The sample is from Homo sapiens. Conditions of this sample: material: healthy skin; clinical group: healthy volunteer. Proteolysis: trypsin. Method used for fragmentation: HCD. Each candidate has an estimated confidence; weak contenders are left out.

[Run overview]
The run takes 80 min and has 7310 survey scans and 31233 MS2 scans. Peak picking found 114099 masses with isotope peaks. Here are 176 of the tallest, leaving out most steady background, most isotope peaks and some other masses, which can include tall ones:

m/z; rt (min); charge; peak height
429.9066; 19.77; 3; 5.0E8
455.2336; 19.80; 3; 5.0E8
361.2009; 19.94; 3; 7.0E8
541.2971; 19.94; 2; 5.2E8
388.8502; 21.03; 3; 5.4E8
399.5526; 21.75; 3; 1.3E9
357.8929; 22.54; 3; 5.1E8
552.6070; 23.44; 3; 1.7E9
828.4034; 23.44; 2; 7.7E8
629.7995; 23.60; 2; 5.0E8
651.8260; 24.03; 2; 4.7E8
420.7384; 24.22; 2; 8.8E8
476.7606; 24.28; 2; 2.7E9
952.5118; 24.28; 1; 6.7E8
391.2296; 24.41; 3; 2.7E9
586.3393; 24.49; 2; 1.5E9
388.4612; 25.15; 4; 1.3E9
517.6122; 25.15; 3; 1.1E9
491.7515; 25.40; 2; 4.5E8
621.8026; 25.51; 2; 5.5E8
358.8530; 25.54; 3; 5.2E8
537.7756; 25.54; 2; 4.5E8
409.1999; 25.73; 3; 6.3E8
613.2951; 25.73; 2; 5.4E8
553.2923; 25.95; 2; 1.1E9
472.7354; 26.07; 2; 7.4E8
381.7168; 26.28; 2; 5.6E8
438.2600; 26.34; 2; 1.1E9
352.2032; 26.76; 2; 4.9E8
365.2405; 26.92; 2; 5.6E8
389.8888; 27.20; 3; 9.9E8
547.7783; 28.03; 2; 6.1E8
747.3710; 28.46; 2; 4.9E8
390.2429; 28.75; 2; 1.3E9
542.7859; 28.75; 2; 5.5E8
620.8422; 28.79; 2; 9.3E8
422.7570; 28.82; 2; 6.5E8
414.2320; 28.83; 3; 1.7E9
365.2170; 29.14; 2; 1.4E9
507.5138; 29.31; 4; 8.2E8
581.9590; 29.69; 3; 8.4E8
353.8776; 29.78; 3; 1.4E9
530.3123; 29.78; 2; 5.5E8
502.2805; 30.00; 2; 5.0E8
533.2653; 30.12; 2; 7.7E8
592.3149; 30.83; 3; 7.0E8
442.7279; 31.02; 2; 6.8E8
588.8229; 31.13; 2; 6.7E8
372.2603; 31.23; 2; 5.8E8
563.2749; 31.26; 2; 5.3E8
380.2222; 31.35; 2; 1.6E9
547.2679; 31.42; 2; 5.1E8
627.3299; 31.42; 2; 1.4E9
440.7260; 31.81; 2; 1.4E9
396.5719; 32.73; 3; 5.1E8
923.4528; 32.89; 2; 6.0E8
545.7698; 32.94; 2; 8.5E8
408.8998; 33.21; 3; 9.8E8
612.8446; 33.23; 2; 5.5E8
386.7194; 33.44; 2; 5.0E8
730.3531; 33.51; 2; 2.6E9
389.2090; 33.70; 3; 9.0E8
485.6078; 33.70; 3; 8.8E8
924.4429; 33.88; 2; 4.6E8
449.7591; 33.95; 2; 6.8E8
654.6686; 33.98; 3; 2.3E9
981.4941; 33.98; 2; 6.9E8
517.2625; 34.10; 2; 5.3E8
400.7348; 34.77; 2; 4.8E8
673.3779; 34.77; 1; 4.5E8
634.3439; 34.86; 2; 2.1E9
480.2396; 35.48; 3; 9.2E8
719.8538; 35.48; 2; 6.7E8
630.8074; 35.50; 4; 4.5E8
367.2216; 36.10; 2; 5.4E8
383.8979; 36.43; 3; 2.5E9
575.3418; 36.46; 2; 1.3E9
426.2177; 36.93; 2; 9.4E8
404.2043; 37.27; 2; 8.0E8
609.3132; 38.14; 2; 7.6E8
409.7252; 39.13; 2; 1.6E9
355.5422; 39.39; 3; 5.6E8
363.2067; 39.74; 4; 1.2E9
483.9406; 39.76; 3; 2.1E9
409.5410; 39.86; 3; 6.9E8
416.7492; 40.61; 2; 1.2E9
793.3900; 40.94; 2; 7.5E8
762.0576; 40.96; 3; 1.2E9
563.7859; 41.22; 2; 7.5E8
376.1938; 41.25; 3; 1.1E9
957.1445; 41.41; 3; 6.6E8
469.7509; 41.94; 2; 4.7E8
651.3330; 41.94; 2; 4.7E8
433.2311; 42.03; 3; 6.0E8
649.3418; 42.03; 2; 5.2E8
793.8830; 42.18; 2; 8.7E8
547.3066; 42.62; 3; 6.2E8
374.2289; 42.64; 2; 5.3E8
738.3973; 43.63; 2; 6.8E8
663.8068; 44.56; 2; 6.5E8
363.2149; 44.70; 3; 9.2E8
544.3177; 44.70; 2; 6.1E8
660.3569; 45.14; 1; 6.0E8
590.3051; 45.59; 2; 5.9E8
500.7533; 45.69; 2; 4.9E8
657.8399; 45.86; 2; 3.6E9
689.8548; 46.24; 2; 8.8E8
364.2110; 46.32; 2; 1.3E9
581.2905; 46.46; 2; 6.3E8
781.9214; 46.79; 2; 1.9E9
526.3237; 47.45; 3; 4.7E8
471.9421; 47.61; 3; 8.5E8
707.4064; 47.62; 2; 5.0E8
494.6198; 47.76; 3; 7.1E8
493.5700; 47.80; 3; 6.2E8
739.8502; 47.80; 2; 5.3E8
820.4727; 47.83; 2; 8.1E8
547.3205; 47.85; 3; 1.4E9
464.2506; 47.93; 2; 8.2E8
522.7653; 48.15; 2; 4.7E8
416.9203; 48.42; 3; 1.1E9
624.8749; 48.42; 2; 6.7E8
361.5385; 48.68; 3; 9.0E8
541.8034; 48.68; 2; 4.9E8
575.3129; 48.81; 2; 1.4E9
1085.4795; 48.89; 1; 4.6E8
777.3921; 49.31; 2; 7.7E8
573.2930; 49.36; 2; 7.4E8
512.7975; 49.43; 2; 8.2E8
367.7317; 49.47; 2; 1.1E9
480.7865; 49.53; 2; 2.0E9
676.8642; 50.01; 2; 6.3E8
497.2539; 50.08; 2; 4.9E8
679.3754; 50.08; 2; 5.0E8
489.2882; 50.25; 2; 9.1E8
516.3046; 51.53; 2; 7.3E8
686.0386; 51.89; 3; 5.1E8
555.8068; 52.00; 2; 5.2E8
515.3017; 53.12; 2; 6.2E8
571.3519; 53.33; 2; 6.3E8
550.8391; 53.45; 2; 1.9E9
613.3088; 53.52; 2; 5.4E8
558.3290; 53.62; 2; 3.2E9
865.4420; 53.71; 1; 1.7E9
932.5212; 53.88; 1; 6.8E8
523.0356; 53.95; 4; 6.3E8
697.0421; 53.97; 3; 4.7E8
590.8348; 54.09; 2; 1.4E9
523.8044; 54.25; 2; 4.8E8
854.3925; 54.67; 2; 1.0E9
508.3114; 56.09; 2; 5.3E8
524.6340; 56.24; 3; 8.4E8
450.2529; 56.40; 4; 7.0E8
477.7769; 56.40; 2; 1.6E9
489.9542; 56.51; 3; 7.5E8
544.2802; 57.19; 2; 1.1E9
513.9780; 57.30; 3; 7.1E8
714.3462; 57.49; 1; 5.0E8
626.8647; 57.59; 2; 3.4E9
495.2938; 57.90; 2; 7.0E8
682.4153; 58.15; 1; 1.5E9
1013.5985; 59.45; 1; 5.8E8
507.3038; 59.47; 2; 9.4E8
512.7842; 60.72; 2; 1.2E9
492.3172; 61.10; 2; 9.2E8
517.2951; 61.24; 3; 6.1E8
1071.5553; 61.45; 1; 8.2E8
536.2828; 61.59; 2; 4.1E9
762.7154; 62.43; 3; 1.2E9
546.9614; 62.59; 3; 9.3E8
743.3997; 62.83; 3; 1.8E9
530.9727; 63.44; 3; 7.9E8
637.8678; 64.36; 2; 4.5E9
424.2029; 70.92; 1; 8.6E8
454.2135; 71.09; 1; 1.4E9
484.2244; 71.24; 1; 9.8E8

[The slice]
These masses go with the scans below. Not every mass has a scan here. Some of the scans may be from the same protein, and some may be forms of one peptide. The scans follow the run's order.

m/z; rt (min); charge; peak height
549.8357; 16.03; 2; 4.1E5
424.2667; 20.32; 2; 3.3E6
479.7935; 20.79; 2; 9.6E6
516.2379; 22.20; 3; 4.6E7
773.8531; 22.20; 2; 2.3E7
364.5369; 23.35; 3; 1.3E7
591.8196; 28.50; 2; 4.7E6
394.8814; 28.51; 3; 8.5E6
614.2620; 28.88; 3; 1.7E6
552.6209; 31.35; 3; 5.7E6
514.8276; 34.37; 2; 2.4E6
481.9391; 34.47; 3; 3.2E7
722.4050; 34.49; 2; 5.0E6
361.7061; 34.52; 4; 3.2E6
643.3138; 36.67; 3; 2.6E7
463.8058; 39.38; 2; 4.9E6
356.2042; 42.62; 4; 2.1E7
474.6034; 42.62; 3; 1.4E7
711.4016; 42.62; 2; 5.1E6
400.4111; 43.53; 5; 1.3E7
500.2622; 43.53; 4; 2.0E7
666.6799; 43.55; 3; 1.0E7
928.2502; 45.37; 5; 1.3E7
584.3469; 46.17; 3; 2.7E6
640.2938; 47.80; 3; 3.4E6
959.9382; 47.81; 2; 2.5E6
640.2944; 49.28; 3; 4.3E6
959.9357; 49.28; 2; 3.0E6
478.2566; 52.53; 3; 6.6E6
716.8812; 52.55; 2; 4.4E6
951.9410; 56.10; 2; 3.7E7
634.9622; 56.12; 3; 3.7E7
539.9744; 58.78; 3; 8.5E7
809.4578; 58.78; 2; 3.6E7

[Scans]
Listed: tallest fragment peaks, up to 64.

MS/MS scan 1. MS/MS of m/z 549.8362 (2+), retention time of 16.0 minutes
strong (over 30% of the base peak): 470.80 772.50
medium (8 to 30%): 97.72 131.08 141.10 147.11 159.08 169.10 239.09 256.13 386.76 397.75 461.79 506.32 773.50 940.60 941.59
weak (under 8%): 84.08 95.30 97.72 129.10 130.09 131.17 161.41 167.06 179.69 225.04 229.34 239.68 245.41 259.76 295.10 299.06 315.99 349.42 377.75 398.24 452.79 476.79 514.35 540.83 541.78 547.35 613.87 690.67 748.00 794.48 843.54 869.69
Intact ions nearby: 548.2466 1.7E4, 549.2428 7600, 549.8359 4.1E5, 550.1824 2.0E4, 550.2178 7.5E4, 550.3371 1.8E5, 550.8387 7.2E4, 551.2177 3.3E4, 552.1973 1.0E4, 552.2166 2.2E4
Proposed peptide: no confident match

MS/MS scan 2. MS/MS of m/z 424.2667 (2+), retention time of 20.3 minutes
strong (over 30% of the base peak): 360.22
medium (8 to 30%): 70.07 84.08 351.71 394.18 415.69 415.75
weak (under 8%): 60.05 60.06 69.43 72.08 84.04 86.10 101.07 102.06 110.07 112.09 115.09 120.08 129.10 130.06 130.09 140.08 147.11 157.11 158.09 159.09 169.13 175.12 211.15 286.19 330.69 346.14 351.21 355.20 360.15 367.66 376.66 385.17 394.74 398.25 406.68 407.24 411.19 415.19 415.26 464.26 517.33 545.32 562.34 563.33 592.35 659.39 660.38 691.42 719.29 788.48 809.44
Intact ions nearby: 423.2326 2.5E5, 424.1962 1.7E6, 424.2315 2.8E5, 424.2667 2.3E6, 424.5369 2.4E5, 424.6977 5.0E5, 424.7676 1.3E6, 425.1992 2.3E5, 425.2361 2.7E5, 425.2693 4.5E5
Proposed peptide: RVAAFRK, strong
Source protein: Sorting nexin-6 (SNX6, Q9UNH7) (or a close relative)
Peak labels: 72.08: immonium V, 84.08: immonium K-NH3, 112.09: immonium R-NH3, 120.08: immonium F, 129.10: y1-H2O, 130.09: y1-NH3, 147.11: y1, 286.19: y2-NH3, 351.21: b6++, 398.25: b4, 415.26: precursor-H2O++, 415.75: precursor-NH3++, 517.33: a5, 545.32: b5, 592.35: y5, 691.42: y6

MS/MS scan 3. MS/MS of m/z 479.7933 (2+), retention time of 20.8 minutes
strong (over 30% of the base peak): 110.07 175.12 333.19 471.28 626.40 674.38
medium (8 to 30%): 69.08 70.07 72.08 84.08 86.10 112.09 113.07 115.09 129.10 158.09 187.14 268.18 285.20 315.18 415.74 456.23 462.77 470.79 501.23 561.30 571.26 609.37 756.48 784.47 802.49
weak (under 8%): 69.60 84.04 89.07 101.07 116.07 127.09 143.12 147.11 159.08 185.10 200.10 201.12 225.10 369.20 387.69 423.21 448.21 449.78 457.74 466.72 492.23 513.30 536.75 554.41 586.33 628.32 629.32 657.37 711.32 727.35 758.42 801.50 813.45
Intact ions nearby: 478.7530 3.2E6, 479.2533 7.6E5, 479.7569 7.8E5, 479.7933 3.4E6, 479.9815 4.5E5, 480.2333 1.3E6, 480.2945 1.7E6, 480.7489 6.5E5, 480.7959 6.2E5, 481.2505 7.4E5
Proposed peptide: KRIIDSAR, very strong
Source protein: 14-3-3 protein sigma (SFN, P31947)
Peak labels: 84.08: immonium K-NH3, 86.10: immonium L/I, 112.09: immonium R-NH3, 158.09: y1-NH3, 159.08: int SA, 175.12: y1, 268.18: b2-NH3, 285.20: b2, 315.18: y3-H2O, 333.19: y3, 415.74: y7++, 448.21: y4, 470.79: precursor-H2O++, 471.28: precursor-NH3++, 561.30: y5, 609.37: b5-NH3, 626.40: b5, 674.38: y6, 756.48: a7, 784.47: b7, 813.45: y7-NH3

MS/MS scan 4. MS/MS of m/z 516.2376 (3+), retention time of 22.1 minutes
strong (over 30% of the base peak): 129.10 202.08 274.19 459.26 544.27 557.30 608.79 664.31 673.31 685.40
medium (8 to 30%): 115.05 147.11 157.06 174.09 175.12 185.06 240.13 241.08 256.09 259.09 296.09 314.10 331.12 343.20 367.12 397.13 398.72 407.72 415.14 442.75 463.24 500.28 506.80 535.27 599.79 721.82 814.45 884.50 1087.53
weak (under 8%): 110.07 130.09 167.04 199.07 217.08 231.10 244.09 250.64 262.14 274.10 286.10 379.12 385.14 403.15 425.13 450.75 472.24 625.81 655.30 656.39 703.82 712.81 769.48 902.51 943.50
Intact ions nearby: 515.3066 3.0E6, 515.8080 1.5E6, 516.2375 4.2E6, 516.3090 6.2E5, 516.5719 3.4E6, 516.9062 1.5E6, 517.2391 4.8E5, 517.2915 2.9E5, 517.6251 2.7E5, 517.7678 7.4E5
Proposed peptide: SNEEGSEEKGPEVR, very strong
Source protein: 14-3-3 protein sigma (SFN, P31947)
Peak labels: 174.09: a2, 175.12: y1, 185.06: b2-NH3, 199.07: int SE-H2O, 202.08: b2, 217.08: int SE, 231.10: int EE-CO, 241.08: int EE-H2O, 244.09: int NE, 250.64: y4++, 256.09: int EGS-H2O, 259.09: int EE, 274.10: int EGS, 274.19: y2, 314.10: b3-NH3, 331.12: b3, 343.20: y6++, 398.72: y7-H2O++, 403.15: int EEGS, 407.72: y7++, 463.24: y8-H2O++, 472.24: y8++, 500.28: y4, 535.27: y10-H2O++, 544.27: y10++, 557.30: y5, 599.79: y11-H2O++, 608.79: y11++, 664.31: y12-H2O++, 673.31: y12++, 685.40: y6, 721.82: y13-NH3++, 1087.53: y10

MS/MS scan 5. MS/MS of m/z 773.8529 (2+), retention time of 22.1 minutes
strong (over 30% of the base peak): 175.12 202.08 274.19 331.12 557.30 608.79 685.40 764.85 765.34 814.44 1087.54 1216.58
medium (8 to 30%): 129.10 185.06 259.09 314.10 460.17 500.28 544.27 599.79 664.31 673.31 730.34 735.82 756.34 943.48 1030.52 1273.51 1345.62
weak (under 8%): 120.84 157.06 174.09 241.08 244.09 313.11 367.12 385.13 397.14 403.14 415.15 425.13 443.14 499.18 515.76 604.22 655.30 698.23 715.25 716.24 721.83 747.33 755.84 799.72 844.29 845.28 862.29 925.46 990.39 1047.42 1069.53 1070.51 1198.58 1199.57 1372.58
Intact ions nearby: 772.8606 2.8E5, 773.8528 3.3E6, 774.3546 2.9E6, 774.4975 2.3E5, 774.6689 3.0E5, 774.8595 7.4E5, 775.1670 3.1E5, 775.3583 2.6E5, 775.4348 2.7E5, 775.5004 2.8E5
The same neutral mass as scan 4, at another charge and at about the same time. Shared peaks include that scan's y2, y4, y5, y6, y10, y10++, y11++ and y12++.
Proposed peptide: SNEEGSEEKGPEVR, very strong
Source protein: 14-3-3 protein sigma (SFN, P31947)
Peak labels: 174.09: a2, 175.12: y1, 185.06: b2-NH3, 202.08: b2, 241.08: int EE-H2O, 244.09: int NE, 259.09: int EE, 274.19: y2, 313.11: b3-H2O, 314.10: b3-NH3, 331.12: b3, 403.14: int EEGS, 443.14: b4-NH3, 460.17: b4, 499.18: b5-H2O, 500.28: y4, 515.76: y9++, 544.27: y10++, 557.30: y5, 599.79: y11-H2O++, 604.22: b6, 608.79: y11++, 664.31: y12-H2O++, 673.31: y12++, 685.40: y6, 715.25: b7-H2O, 716.24: b7-NH3, 721.83: y13-NH3++, 730.34: y13++, 764.85: precursor-H2O++, 765.34: precursor-NH3++, 814.44: y7, 844.29: b8-H2O, 845.28: b8-NH3, 925.46: y8-H2O, 943.48: y8, 990.39: b9, 1030.52: y9, 1047.42: b10, 1069.53: y10-H2O, 1070.51: y10-NH3, 1087.54: y10, 1216.58: y11, 1273.51: b12, 1345.62: y12, 1372.58: b13

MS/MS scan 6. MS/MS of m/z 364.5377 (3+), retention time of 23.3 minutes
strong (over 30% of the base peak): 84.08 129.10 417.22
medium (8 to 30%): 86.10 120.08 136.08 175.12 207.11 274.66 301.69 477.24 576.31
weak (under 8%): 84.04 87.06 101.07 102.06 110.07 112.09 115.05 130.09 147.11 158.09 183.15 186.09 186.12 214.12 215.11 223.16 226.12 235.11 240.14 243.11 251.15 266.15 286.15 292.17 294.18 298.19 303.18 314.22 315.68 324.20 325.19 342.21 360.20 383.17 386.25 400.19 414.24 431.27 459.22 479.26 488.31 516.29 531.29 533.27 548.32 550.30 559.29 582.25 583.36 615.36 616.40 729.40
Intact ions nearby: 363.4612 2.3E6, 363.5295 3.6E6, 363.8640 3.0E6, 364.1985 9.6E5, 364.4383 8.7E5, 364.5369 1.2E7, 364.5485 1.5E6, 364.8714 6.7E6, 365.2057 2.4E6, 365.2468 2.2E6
Proposed peptide: AYKNVVGGQR, very strong
Source protein: 14-3-3 protein sigma (SFN, P31947)
Peak labels: 84.04: immonium Q-NH3, 84.08: immonium K-NH3, 87.06: immonium N, 101.07: immonium Q, 112.09: immonium R-NH3, 115.05: int GG, 136.08: immonium Y, 158.09: y1-NH3, 175.12: y1, 186.09: int GQ, 186.12: int NV-CO, 207.11: a2, 214.12: int NV, 235.11: b2, 243.11: int GGQ, 286.15: y2-NH3, 292.17: int YK, 303.18: y2, 342.21: int KNV, 360.20: y3, 400.19: y4-NH3, 417.22: y4, 477.24: b4, 516.29: y5, 548.32: a5, 559.29: b5-NH3, 576.31: b5, 615.36: y6, 729.40: y7

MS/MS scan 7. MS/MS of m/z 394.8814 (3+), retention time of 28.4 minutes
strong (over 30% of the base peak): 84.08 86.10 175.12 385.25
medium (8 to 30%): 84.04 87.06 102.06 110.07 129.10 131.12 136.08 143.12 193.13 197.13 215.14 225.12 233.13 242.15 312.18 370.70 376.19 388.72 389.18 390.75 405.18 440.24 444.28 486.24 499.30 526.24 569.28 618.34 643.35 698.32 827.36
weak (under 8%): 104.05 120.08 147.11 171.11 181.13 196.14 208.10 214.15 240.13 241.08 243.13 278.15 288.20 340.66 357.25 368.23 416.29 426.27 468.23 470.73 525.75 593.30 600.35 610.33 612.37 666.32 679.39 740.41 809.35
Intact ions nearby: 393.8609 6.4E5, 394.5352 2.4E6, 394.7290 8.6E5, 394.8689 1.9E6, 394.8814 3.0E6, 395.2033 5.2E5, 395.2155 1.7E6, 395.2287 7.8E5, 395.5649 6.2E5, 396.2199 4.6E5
Proposed peptide: KEMPPTNPIR, very strong
Source protein: 14-3-3 protein sigma (SFN, P31947)
Peak labels: 84.04: immonium E-H2O, 84.08: immonium K-NH3, 86.10: immonium L/I, 87.06: immonium N, 102.06: immonium E, 104.05: immonium M, 175.12: y1, 193.13: y3++, 240.13: b2-H2O, 288.20: y2, 368.23: y3-NH3, 385.25: y3, 388.72: y7-H2O++, 389.18: b3, 468.23: b4-H2O, 486.24: b4, 499.30: y4, 600.35: y5, 666.32: b6-H2O, 679.39: y6-H2O
Another precursor seems to contribute: LQLEEEQHR [z=3] - 242.15: b2, 312.18: y2, 440.24: y3, 569.28: y4, 698.32: y5, 827.36: y6

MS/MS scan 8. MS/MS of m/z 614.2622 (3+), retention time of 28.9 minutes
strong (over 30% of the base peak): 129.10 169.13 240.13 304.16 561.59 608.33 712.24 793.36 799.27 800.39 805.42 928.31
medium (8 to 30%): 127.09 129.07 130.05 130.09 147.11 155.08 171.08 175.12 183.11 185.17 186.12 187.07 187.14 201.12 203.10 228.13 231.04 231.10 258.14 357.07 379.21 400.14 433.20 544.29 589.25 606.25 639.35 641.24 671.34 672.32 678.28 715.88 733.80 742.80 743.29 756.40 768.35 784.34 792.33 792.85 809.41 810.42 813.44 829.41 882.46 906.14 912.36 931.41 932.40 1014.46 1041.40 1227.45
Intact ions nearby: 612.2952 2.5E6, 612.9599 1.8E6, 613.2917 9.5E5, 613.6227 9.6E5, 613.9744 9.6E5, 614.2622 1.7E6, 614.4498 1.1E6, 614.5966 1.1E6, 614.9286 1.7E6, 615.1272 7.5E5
Proposed peptide: GAVEKGEELSC(+305.07)EER, strong
Source protein: 14-3-3 protein sigma (SFN, P31947)
Peak labels: 129.07: b2, 175.12: y1, 228.13: b3, 304.16: y2, 433.20: y3, 641.24: y8-H2O++, 671.34: b7, 733.80: y10-H2O++, 742.80: y10++, 800.39: b8, 928.31: y5, 1041.40: y6

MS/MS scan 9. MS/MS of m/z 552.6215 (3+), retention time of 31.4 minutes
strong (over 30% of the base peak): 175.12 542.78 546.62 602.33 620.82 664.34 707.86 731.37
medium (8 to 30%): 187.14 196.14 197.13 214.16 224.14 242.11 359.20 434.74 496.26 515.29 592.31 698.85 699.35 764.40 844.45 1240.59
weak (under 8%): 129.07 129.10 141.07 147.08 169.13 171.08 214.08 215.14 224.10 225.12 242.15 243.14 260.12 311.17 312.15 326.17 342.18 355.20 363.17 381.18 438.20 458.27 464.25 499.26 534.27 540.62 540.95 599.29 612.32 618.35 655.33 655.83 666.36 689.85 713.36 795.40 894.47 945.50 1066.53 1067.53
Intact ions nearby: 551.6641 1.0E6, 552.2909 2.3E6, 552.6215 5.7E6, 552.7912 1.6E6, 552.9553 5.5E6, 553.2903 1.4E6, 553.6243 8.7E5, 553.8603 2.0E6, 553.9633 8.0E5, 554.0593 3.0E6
Proposed peptide: QLSSGVSEIRHTADR, very strong
Source protein: Heat shock protein beta-1 (HSPB1, P04792)
Peak labels: 175.12: y1, 214.16: a2, 215.14: int EI-CO, 224.14: b2-H2O, 225.12: b2-NH3, 242.15: b2, 243.14: int EI, 311.17: b3-H2O, 312.15: b3-NH3, 434.74: y7++, 499.26: y8++, 534.27: y9-NH3++, 542.78: y9++, 546.62: precursor-H2O+++, 592.31: y10++, 599.29: y5, 620.82: y11++, 655.33: y12-H2O++, 655.83: y12-NH3++, 664.34: y12++, 698.85: y13-H2O++, 699.35: y13-NH3++, 707.86: y13++, 764.40: y14++, 1066.53: y9-H2O, 1067.53: y9-NH3

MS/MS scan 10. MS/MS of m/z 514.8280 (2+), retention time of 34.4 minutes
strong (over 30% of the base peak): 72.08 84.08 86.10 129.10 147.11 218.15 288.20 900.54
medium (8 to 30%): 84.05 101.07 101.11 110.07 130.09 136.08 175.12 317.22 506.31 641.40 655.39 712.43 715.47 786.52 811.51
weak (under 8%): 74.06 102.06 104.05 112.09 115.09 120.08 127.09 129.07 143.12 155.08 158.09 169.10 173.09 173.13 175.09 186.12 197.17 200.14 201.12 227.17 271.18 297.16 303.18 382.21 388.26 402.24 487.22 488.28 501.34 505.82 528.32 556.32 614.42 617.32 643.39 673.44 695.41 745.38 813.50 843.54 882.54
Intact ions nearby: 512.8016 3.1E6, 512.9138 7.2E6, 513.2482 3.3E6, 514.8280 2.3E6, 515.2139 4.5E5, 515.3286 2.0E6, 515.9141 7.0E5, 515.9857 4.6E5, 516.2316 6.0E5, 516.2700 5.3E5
Proposed peptide: KGQTLLAVAK, very strong
Source protein: Leucine-rich alpha-2-glycoprotein (LRG1, P02750)
Peak labels: 72.08: immonium V, 74.06: immonium T, 84.05: immonium Q-NH3, 84.08: immonium K-NH3, 86.10: immonium L/I, 101.07: immonium Q, 101.11: a1, 129.10: y1-H2O, 130.09: y1-NH3, 147.11: y1, 169.10: b2-NH3, 186.12: b2, 200.14: y2-H2O, 201.12: y2-NH3, 218.15: y2, 227.17: int LL, 297.16: b3-NH3, 317.22: y3, 388.26: y4, 501.34: y5, 505.82: precursor-H2O++, 506.31: precursor-NH3++, 528.32: b5, 614.42: y6, 641.40: b6, 695.41: b7-NH3, 712.43: b7, 715.47: y7, 811.51: b8, 843.54: y8, 882.54: b9, 900.54: y9

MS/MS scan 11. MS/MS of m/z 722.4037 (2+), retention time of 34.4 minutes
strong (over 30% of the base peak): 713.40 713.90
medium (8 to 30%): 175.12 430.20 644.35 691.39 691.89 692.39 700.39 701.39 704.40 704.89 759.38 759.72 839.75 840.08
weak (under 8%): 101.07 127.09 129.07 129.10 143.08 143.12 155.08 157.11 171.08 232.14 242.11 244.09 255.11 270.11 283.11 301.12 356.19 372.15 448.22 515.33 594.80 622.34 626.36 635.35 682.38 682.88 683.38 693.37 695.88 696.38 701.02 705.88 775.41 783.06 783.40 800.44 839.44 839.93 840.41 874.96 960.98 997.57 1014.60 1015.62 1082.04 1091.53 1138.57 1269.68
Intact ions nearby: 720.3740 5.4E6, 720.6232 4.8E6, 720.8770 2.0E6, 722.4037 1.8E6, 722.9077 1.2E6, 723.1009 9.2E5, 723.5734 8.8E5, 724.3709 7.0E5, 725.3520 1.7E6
Proposed peptide: RGTDTLREVQLR, strong
Source protein: Cathepsin G (CTSG, P08311)
Peak labels: 101.07: immonium Q, 157.11: y1-H2O, 175.12: y1, 430.20: b4, 515.33: y4, 626.36: y5-H2O, 635.35: b11++, 644.35: y11++, 713.40: precursor-H2O++, 713.90: precursor-NH3++, 800.44: b7, 997.57: y8-NH3, 1014.60: y8, 1269.68: b11

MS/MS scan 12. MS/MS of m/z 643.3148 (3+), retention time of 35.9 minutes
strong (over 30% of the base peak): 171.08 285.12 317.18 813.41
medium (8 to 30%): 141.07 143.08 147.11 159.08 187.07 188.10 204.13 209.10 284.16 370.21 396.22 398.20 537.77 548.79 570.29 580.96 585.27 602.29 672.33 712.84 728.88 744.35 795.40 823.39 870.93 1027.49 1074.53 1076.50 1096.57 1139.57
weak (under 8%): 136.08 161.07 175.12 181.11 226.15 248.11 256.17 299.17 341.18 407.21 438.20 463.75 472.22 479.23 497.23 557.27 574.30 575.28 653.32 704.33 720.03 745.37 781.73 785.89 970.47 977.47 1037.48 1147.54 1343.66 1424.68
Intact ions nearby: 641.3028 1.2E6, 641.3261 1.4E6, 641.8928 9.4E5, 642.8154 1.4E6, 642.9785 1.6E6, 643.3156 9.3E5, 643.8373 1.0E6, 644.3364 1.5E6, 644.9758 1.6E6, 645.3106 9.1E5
Proposed peptide: no reliable match

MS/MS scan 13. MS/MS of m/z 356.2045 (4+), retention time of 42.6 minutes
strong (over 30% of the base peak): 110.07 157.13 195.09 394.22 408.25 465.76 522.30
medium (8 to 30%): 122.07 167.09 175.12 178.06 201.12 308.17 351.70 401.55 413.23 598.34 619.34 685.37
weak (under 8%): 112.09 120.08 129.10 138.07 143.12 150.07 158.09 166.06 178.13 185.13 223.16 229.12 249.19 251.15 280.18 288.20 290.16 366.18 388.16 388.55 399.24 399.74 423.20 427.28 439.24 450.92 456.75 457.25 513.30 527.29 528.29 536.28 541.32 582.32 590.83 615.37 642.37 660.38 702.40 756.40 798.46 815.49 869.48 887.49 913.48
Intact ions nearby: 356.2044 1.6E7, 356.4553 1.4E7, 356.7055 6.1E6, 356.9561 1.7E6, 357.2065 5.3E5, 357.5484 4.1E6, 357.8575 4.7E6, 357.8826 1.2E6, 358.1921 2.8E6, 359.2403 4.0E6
Proposed peptide: ALGHLDLSGNRLR, very strong
Source protein: Leucine-rich alpha-2-glycoprotein (LRG1, P02750)
Peak labels: 110.07: immonium H, 112.09: immonium R-NH3, 157.13: a2, 158.09: y1-NH3, 167.09: int GH-CO, 175.12: y1, 185.13: b2, 195.09: int GH, 201.12: int LS, 223.16: int HL-CO, 229.12: int LD, 251.15: int HL, 288.20: y2, 308.17: int LGH, 351.70: y6++, 366.18: int HLD, 394.22: y10+++, 399.24: y7-H2O++, 399.74: y7-NH3++, 408.25: y7++, 413.23: y11+++, 423.20: int GHLD, 427.28: y3-NH3, 450.92: y12+++, 456.75: y8-H2O++, 457.25: y8-NH3++, 465.76: y8++, 513.30: y9-H2O++, 522.30: y9++, 541.32: y4-NH3, 582.32: y10-NH3++, 590.83: y10++, 598.34: y5-NH3, 615.37: y5, 619.34: y11++, 685.37: y6-NH3, 702.40: y6, 798.46: y7-NH3, 815.49: y7, 913.48: y8-NH3

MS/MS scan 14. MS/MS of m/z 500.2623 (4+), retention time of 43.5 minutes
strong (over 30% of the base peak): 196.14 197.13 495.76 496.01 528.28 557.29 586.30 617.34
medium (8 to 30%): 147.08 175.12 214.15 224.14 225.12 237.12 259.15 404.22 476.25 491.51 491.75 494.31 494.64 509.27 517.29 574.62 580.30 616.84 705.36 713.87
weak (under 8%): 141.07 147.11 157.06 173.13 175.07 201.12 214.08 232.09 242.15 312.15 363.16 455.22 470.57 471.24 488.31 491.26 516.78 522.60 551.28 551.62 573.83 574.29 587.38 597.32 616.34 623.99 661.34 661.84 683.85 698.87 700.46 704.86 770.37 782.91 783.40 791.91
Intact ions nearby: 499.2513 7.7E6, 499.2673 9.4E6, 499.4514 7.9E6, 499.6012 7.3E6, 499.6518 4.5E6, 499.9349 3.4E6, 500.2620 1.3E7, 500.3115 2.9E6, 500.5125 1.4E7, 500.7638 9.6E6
Relative to scan 9, this peptide measures about 342.18 Da heavier. Recurring here: scan 9's b2 and y1. Shifted by that mass, divided by the ion's charge: that scan's y9++ to 713.87 (y11++ here), y11++ to 791.91 (y13++ here).
Proposed peptide: QLSSGVSEIRHTADRWR, very strong
Source protein: Heat shock protein beta-1 (HSPB1, P04792)
Peak labels: 147.08: int SS-CO, 157.06: int SS-H2O, 173.13: int LS-CO, 175.07: int SS, 175.12: y1, 201.12: int LS, 214.08: int SSG-H2O, 214.15: a2, 224.14: b2-H2O, 225.12: b2-NH3, 232.09: int SSG, 242.15: b2, 259.15: y3++, 312.15: b3-NH3, 404.22: y9+++, 455.22: b5-H2O, 471.24: y7++, 476.25: y11+++, 495.76: precursor-H2O++++, 496.01: precursor-NH3++++, 509.27: y12+++, 528.28: y13+++, 557.29: y14+++, 586.30: y15+++, 597.32: y9-NH3++, 623.99: y16+++, 661.84: y10-NH3++, 683.85: b13++, 704.86: y11-H2O++, 705.36: y11-NH3++, 713.87: y11++, 770.37: b8-H2O, 782.91: y13-H2O++, 783.40: y13-NH3++, 791.91: y13++

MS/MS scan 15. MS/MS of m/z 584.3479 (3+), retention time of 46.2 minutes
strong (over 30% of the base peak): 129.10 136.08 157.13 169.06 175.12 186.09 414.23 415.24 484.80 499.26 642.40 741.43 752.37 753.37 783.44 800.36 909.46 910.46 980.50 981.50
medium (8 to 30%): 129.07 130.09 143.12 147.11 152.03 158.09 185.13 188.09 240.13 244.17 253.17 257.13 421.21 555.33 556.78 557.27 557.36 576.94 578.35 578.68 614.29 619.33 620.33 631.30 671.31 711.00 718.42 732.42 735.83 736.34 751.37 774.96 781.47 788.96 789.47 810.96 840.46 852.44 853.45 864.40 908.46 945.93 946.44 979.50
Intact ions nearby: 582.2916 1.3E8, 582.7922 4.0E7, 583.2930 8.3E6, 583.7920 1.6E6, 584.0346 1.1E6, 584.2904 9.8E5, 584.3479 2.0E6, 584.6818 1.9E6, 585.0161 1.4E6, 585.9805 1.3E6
Proposed peptide: not identified

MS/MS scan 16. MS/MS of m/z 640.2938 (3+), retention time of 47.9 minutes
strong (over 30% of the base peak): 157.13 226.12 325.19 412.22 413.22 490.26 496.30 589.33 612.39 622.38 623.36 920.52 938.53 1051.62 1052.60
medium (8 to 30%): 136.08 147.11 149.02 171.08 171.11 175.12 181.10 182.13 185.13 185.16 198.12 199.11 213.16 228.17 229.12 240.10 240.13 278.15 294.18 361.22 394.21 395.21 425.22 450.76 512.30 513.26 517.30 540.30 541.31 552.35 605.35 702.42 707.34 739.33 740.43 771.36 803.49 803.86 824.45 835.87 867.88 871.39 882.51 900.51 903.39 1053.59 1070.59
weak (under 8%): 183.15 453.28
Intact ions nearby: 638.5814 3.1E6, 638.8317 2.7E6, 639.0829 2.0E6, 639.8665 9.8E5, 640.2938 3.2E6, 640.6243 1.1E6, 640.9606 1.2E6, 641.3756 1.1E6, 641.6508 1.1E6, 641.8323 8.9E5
Proposed peptide: LAEQAERYEDM(+15.99)AAFMK, strong
Source protein: 14-3-3 protein sigma (SFN, P31947)
Peak labels: 136.08: immonium Y, 147.11: y1, 157.13: a2, 185.13: b2, 278.15: y2, 425.22: y3, 513.26: b5, 739.33: y12++, 835.87: y14-CH4SO++, 867.88: y14++, 871.39: y15-CH4SO++, 903.39: y15++

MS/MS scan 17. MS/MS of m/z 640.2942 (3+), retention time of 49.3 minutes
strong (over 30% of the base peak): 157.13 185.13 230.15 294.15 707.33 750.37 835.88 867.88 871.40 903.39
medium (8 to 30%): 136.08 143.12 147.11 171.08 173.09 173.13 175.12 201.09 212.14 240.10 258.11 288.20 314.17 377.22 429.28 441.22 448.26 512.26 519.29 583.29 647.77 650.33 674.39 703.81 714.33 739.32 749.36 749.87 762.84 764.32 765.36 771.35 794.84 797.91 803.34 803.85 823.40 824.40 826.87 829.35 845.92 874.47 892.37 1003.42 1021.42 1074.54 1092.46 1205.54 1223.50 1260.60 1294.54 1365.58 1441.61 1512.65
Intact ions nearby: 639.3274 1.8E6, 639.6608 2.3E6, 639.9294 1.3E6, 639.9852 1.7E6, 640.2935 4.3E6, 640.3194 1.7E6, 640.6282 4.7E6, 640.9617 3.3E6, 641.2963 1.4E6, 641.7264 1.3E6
The same precursor as scan 16. A modification may sit on another residue here, which would move the fragments between the two sites. Shared peaks include that scan's b2, y1, y12++, y14++ and y15++.
Proposed peptide: LAEQAERYEDMAAFM(+15.99)K, very strong
Source protein: 14-3-3 protein sigma (SFN, P31947)
Peak labels: 136.08: immonium Y, 147.11: y1, 157.13: a2, 185.13: b2, 230.15: y2-CH4SO, 294.15: y2, 314.17: b3, 377.22: y3-CH4SO, 441.22: y3, 448.26: y4-CH4SO, 512.26: y4, 519.29: y5-CH4SO, 583.29: y5, 650.33: y6-CH4SO, 703.81: y11++, 707.33: y12-CH4SO++, 714.33: y6, 739.32: y12++, 765.36: y7-CH4SO, 794.84: y13-NH3++, 829.35: y7, 835.88: y14-CH4SO++, 867.88: y14++, 871.40: y15-CH4SO++, 903.39: y15++, 1205.54: b10
Another precursor seems to contribute: ASLGSLEGEAEAEASSPKGK [z=3] - 429.28: y4, 674.39: y7, 874.47: y9, 1074.54: y11, 1260.60: y13

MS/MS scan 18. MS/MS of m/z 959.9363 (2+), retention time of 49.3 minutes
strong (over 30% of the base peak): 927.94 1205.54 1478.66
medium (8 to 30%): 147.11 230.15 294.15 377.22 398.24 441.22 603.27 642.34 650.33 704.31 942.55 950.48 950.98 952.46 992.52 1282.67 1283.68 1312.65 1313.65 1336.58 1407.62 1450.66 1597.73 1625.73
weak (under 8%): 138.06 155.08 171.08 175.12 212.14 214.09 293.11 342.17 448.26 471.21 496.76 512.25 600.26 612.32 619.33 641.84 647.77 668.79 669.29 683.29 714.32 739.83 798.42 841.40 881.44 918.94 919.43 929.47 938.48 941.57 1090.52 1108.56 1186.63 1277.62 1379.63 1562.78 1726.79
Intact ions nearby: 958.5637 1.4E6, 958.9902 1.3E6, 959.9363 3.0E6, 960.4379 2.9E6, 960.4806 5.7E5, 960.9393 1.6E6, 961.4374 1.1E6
The same neutral mass as scan 17, in a different charge state and at about the same time. The peaks in common include that scan's b10, y1, y2, y3 and y4.
Proposed peptide: LAEQAERYEDMAAFM(+15.99)K, very strong
Source protein: 14-3-3 protein sigma (SFN, P31947)
Peak labels: 147.11: y1, 230.15: y2-CH4SO, 294.15: y2, 377.22: y3-CH4SO, 441.22: y3, 448.26: y4-CH4SO, 512.25: y4, 603.27: b10++, 650.33: y6-CH4SO, 668.79: b11++, 704.31: b12++, 739.83: b13++, 798.42: b7, 927.94: precursor-CH4SO++, 1090.52: b9, 1205.54: b10, 1336.58: b11, 1379.63: a12, 1407.62: b12, 1450.66: a13, 1478.66: b13, 1597.73: a14, 1625.73: b14

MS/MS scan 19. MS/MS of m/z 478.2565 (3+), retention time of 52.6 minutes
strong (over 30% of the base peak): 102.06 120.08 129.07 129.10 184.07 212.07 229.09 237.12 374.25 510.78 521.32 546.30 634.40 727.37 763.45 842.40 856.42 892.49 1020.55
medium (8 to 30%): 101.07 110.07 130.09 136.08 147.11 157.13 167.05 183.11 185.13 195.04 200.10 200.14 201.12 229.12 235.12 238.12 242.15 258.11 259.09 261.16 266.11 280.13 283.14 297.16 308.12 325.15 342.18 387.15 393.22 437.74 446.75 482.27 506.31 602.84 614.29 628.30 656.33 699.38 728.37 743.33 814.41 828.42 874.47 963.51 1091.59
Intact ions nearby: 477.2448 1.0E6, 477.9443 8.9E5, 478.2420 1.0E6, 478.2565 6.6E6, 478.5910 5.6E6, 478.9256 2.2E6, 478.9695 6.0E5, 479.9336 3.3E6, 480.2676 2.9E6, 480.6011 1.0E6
Proposed peptide: NNLAGAEELFARK, very strong
Source protein: Clathrin heavy chain 1 (CLTC, Q00610)
Peak labels: 101.07: int AG-CO, 102.06: immonium E, 120.08: immonium F, 129.07: int AG, 129.10: y1-H2O, 130.09: y1-NH3, 147.11: y1, 157.13: int LA-CO, 185.13: int LA, 200.10: int AGA, 212.07: b2-NH3, 229.09: b2, 242.15: int LAG, 258.11: int GAE, 259.09: int EE, 261.16: y4++, 325.15: b3-NH3, 342.18: b3, 374.25: y3, 387.15: int GAEE, 437.74: y7-H2O++, 446.75: y7++, 482.27: y8++, 510.78: y9++, 521.32: y4, 546.30: y10++, 602.84: y11++, 634.40: y5, 763.45: y6, 874.47: y7-H2O, 892.49: y7, 1020.55: y9, 1091.59: y10

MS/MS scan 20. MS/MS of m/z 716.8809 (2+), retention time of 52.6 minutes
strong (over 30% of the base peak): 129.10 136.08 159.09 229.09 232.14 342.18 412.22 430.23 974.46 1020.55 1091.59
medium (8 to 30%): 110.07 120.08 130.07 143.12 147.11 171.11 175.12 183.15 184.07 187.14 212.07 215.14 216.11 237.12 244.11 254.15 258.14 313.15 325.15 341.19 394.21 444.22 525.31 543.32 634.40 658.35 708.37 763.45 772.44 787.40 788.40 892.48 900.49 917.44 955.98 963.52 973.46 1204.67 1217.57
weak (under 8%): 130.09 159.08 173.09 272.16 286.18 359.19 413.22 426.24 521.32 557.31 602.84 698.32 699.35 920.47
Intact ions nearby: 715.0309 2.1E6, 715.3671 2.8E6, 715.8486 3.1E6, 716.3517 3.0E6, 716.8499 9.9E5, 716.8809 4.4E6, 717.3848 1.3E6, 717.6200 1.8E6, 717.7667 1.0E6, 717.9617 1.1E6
The same neutral mass as scan 19, in a different charge state and at about the same time. The peaks in common include scan 19's b3, y1, y4, y5, y6, y9, y10 and y11++.
Proposed peptide: NNLAGAEELFARK, very strong
Source protein: Clathrin heavy chain 1 (CLTC, Q00610)
Peak labels: 120.08: immonium F, 129.10: y1-H2O, 130.09: y1-NH3, 147.11: y1, 212.07: b2-NH3, 229.09: b2, 325.15: b3-NH3, 342.18: b3, 413.22: b4, 521.32: y4, 602.84: y11++, 634.40: y5, 708.37: precursor-NH3++, 763.45: y6, 1020.55: y9, 1091.59: y10, 1204.67: y11

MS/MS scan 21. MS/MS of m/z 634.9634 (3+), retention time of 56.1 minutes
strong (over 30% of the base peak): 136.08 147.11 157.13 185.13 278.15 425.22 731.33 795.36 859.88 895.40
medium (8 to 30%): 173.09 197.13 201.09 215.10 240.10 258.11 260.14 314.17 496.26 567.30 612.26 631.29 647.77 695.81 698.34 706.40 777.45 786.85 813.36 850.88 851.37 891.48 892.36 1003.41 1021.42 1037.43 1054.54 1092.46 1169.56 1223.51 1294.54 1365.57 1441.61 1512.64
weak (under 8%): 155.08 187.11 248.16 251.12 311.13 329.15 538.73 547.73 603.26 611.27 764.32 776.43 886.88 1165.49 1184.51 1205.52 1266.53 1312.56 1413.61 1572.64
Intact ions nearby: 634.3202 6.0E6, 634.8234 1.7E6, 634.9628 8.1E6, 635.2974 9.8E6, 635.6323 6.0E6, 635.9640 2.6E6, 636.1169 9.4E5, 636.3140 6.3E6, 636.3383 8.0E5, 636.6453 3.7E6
Relative to scan 18, this peptide measures about 15.99 Da lighter. The peaks in common include that scan's y1. Shifted by that mass: that scan's y2 to 278.15, y3 to 425.22, y4 to 496.26.
Proposed peptide: LAEQAERYEDMAAFMK, very strong
Source protein: 14-3-3 protein sigma (SFN, P31947)
Peak labels: 136.08: immonium Y, 147.11: y1, 157.13: a2, 173.09: int AE-CO, 185.13: b2, 201.09: int AE, 240.10: int EQ-H2O, 258.11: int EQ, 260.14: y2-H2O, 278.15: y2, 311.13: int AEQ-H2O, 314.17: b3, 329.15: int AEQ, 425.22: y3, 496.26: y4, 567.30: y5, 631.29: y10++, 695.81: y11++, 698.34: y6, 731.33: y12++, 786.85: y13-NH3++, 795.36: y13++, 813.36: y7, 850.88: y14-H2O++, 851.37: y14-NH3++, 859.88: y14++, 886.88: y15-NH3++, 895.40: y15++

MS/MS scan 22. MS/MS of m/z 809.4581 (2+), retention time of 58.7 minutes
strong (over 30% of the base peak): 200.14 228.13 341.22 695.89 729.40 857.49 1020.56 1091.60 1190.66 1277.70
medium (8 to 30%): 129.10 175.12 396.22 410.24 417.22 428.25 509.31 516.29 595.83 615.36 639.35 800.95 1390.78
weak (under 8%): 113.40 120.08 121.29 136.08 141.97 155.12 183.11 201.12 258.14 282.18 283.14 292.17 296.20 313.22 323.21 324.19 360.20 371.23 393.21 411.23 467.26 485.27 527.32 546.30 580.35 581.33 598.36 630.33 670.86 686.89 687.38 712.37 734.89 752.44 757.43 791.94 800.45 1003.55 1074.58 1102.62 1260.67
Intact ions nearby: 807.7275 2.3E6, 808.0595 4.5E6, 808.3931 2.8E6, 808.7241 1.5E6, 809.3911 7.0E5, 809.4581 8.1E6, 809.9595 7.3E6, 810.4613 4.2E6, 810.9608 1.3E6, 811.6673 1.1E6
Relative to scan 6, this peptide measures about 526.31 Da heavier. Recurring here: that scan's y1, y3, y4, y5, y6 and y7. Moved by the same mass: scan 6's b4 to 1003.55 (b9 here), b5 to 1102.62 (b10 here).
Proposed peptide: NLLSVAYKNVVGGQR, very strong
Source protein: 14-3-3 protein sigma (SFN, P31947)
Peak labels: 136.08: immonium Y, 175.12: y1, 183.11: int LS-H2O, 200.14: a2, 201.12: int LS, 228.13: b2, 258.14: int SVA, 292.17: int YK, 313.22: a3, 323.21: b3-H2O, 324.19: b3-NH3, 341.22: b3, 360.20: y3, 371.23: int LSVA, 410.24: b4-H2O, 417.22: y4, 428.25: b4, 509.31: b5-H2O, 516.29: y5, 527.32: b5, 546.30: y10++, 580.35: b6-H2O, 581.33: b6-NH3, 595.83: y11++, 598.36: b6, 615.36: y6, 639.35: y12++, 686.89: y13-H2O++, 687.38: y13-NH3++, 695.89: y13++, 712.37: y7-NH3, 729.40: y7, 752.44: y14++, 800.45: precursor-H2O++, 800.95: precursor-NH3++, 857.49: y8, 1003.55: b9, 1020.56: y9, 1074.58: y10-NH3, 1091.60: y10, 1102.62: b10, 1190.66: y11, 1260.67: y12-NH3, 1277.70: y12, 1390.78: y13

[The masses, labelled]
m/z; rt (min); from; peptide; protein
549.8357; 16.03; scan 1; unlabelled; -
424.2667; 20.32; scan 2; RVAAFRK; SNX6 (or a close relative)
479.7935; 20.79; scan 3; KRIIDSAR; SFN
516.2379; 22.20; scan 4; SNEEGSEEKGPEVR; SFN
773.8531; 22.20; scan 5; SNEEGSEEKGPEVR; SFN
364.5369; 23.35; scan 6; AYKNVVGGQR; SFN
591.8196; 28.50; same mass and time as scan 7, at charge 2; KEMPPTNPIR; SFN
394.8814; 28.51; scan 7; KEMPPTNPIR; SFN
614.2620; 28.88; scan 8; GAVEKGEELSC(+305.07)EER; SFN
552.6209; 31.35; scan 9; QLSSGVSEIRHTADR; HSPB1
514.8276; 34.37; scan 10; KGQTLLAVAK; LRG1
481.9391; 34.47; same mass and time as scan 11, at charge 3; RGTDTLREVQLR; CTSG
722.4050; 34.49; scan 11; RGTDTLREVQLR; CTSG
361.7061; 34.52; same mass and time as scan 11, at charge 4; RGTDTLREVQLR; CTSG
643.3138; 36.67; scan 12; unlabelled; -
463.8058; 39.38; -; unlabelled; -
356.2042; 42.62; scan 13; ALGHLDLSGNRLR; LRG1
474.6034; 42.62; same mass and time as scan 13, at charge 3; ALGHLDLSGNRLR; LRG1
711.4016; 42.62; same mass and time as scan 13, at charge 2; ALGHLDLSGNRLR; LRG1
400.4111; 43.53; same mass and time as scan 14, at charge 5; QLSSGVSEIRHTADRWR; HSPB1
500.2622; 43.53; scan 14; QLSSGVSEIRHTADRWR; HSPB1
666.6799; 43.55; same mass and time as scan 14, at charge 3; QLSSGVSEIRHTADRWR; HSPB1
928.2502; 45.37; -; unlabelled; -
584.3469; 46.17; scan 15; unlabelled; -
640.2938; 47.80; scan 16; LAEQAERYEDM(+15.99)AAFMK; SFN
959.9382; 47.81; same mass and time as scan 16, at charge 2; LAEQAERYEDM(+15.99)AAFMK; SFN
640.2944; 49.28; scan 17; LAEQAERYEDMAAFM(+15.99)K; SFN
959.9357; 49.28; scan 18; LAEQAERYEDMAAFM(+15.99)K; SFN
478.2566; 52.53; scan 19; NNLAGAEELFARK; CLTC
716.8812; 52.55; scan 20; NNLAGAEELFARK; CLTC
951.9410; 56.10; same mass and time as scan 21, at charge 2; LAEQAERYEDMAAFMK; SFN
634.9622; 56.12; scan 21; LAEQAERYEDMAAFMK; SFN
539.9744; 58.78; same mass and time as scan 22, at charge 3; NLLSVAYKNVVGGQR; SFN
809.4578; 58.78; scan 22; NLLSVAYKNVVGGQR; SFN

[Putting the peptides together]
- Scans 3, 4, 5, 6, 7, 8, 16, 17, 18, 21 and 22: 7 peptides of 14-3-3 protein sigma (SFN, P31947). These scans cover residues 12-56, 69-82, 141-148 and 160-169 of its 248 residues.
- Scans 9 and 14: 2 peptides of Heat shock protein beta-1 (HSPB1, P04792). These scans cover residues 80-96 of its 205 residues.
- Scans 10 and 13: 2 peptides of Leucine-rich alpha-2-glycoprotein (LRG1, P02750). These scans cover residues 165-177 and 336-345 of its 347 residues.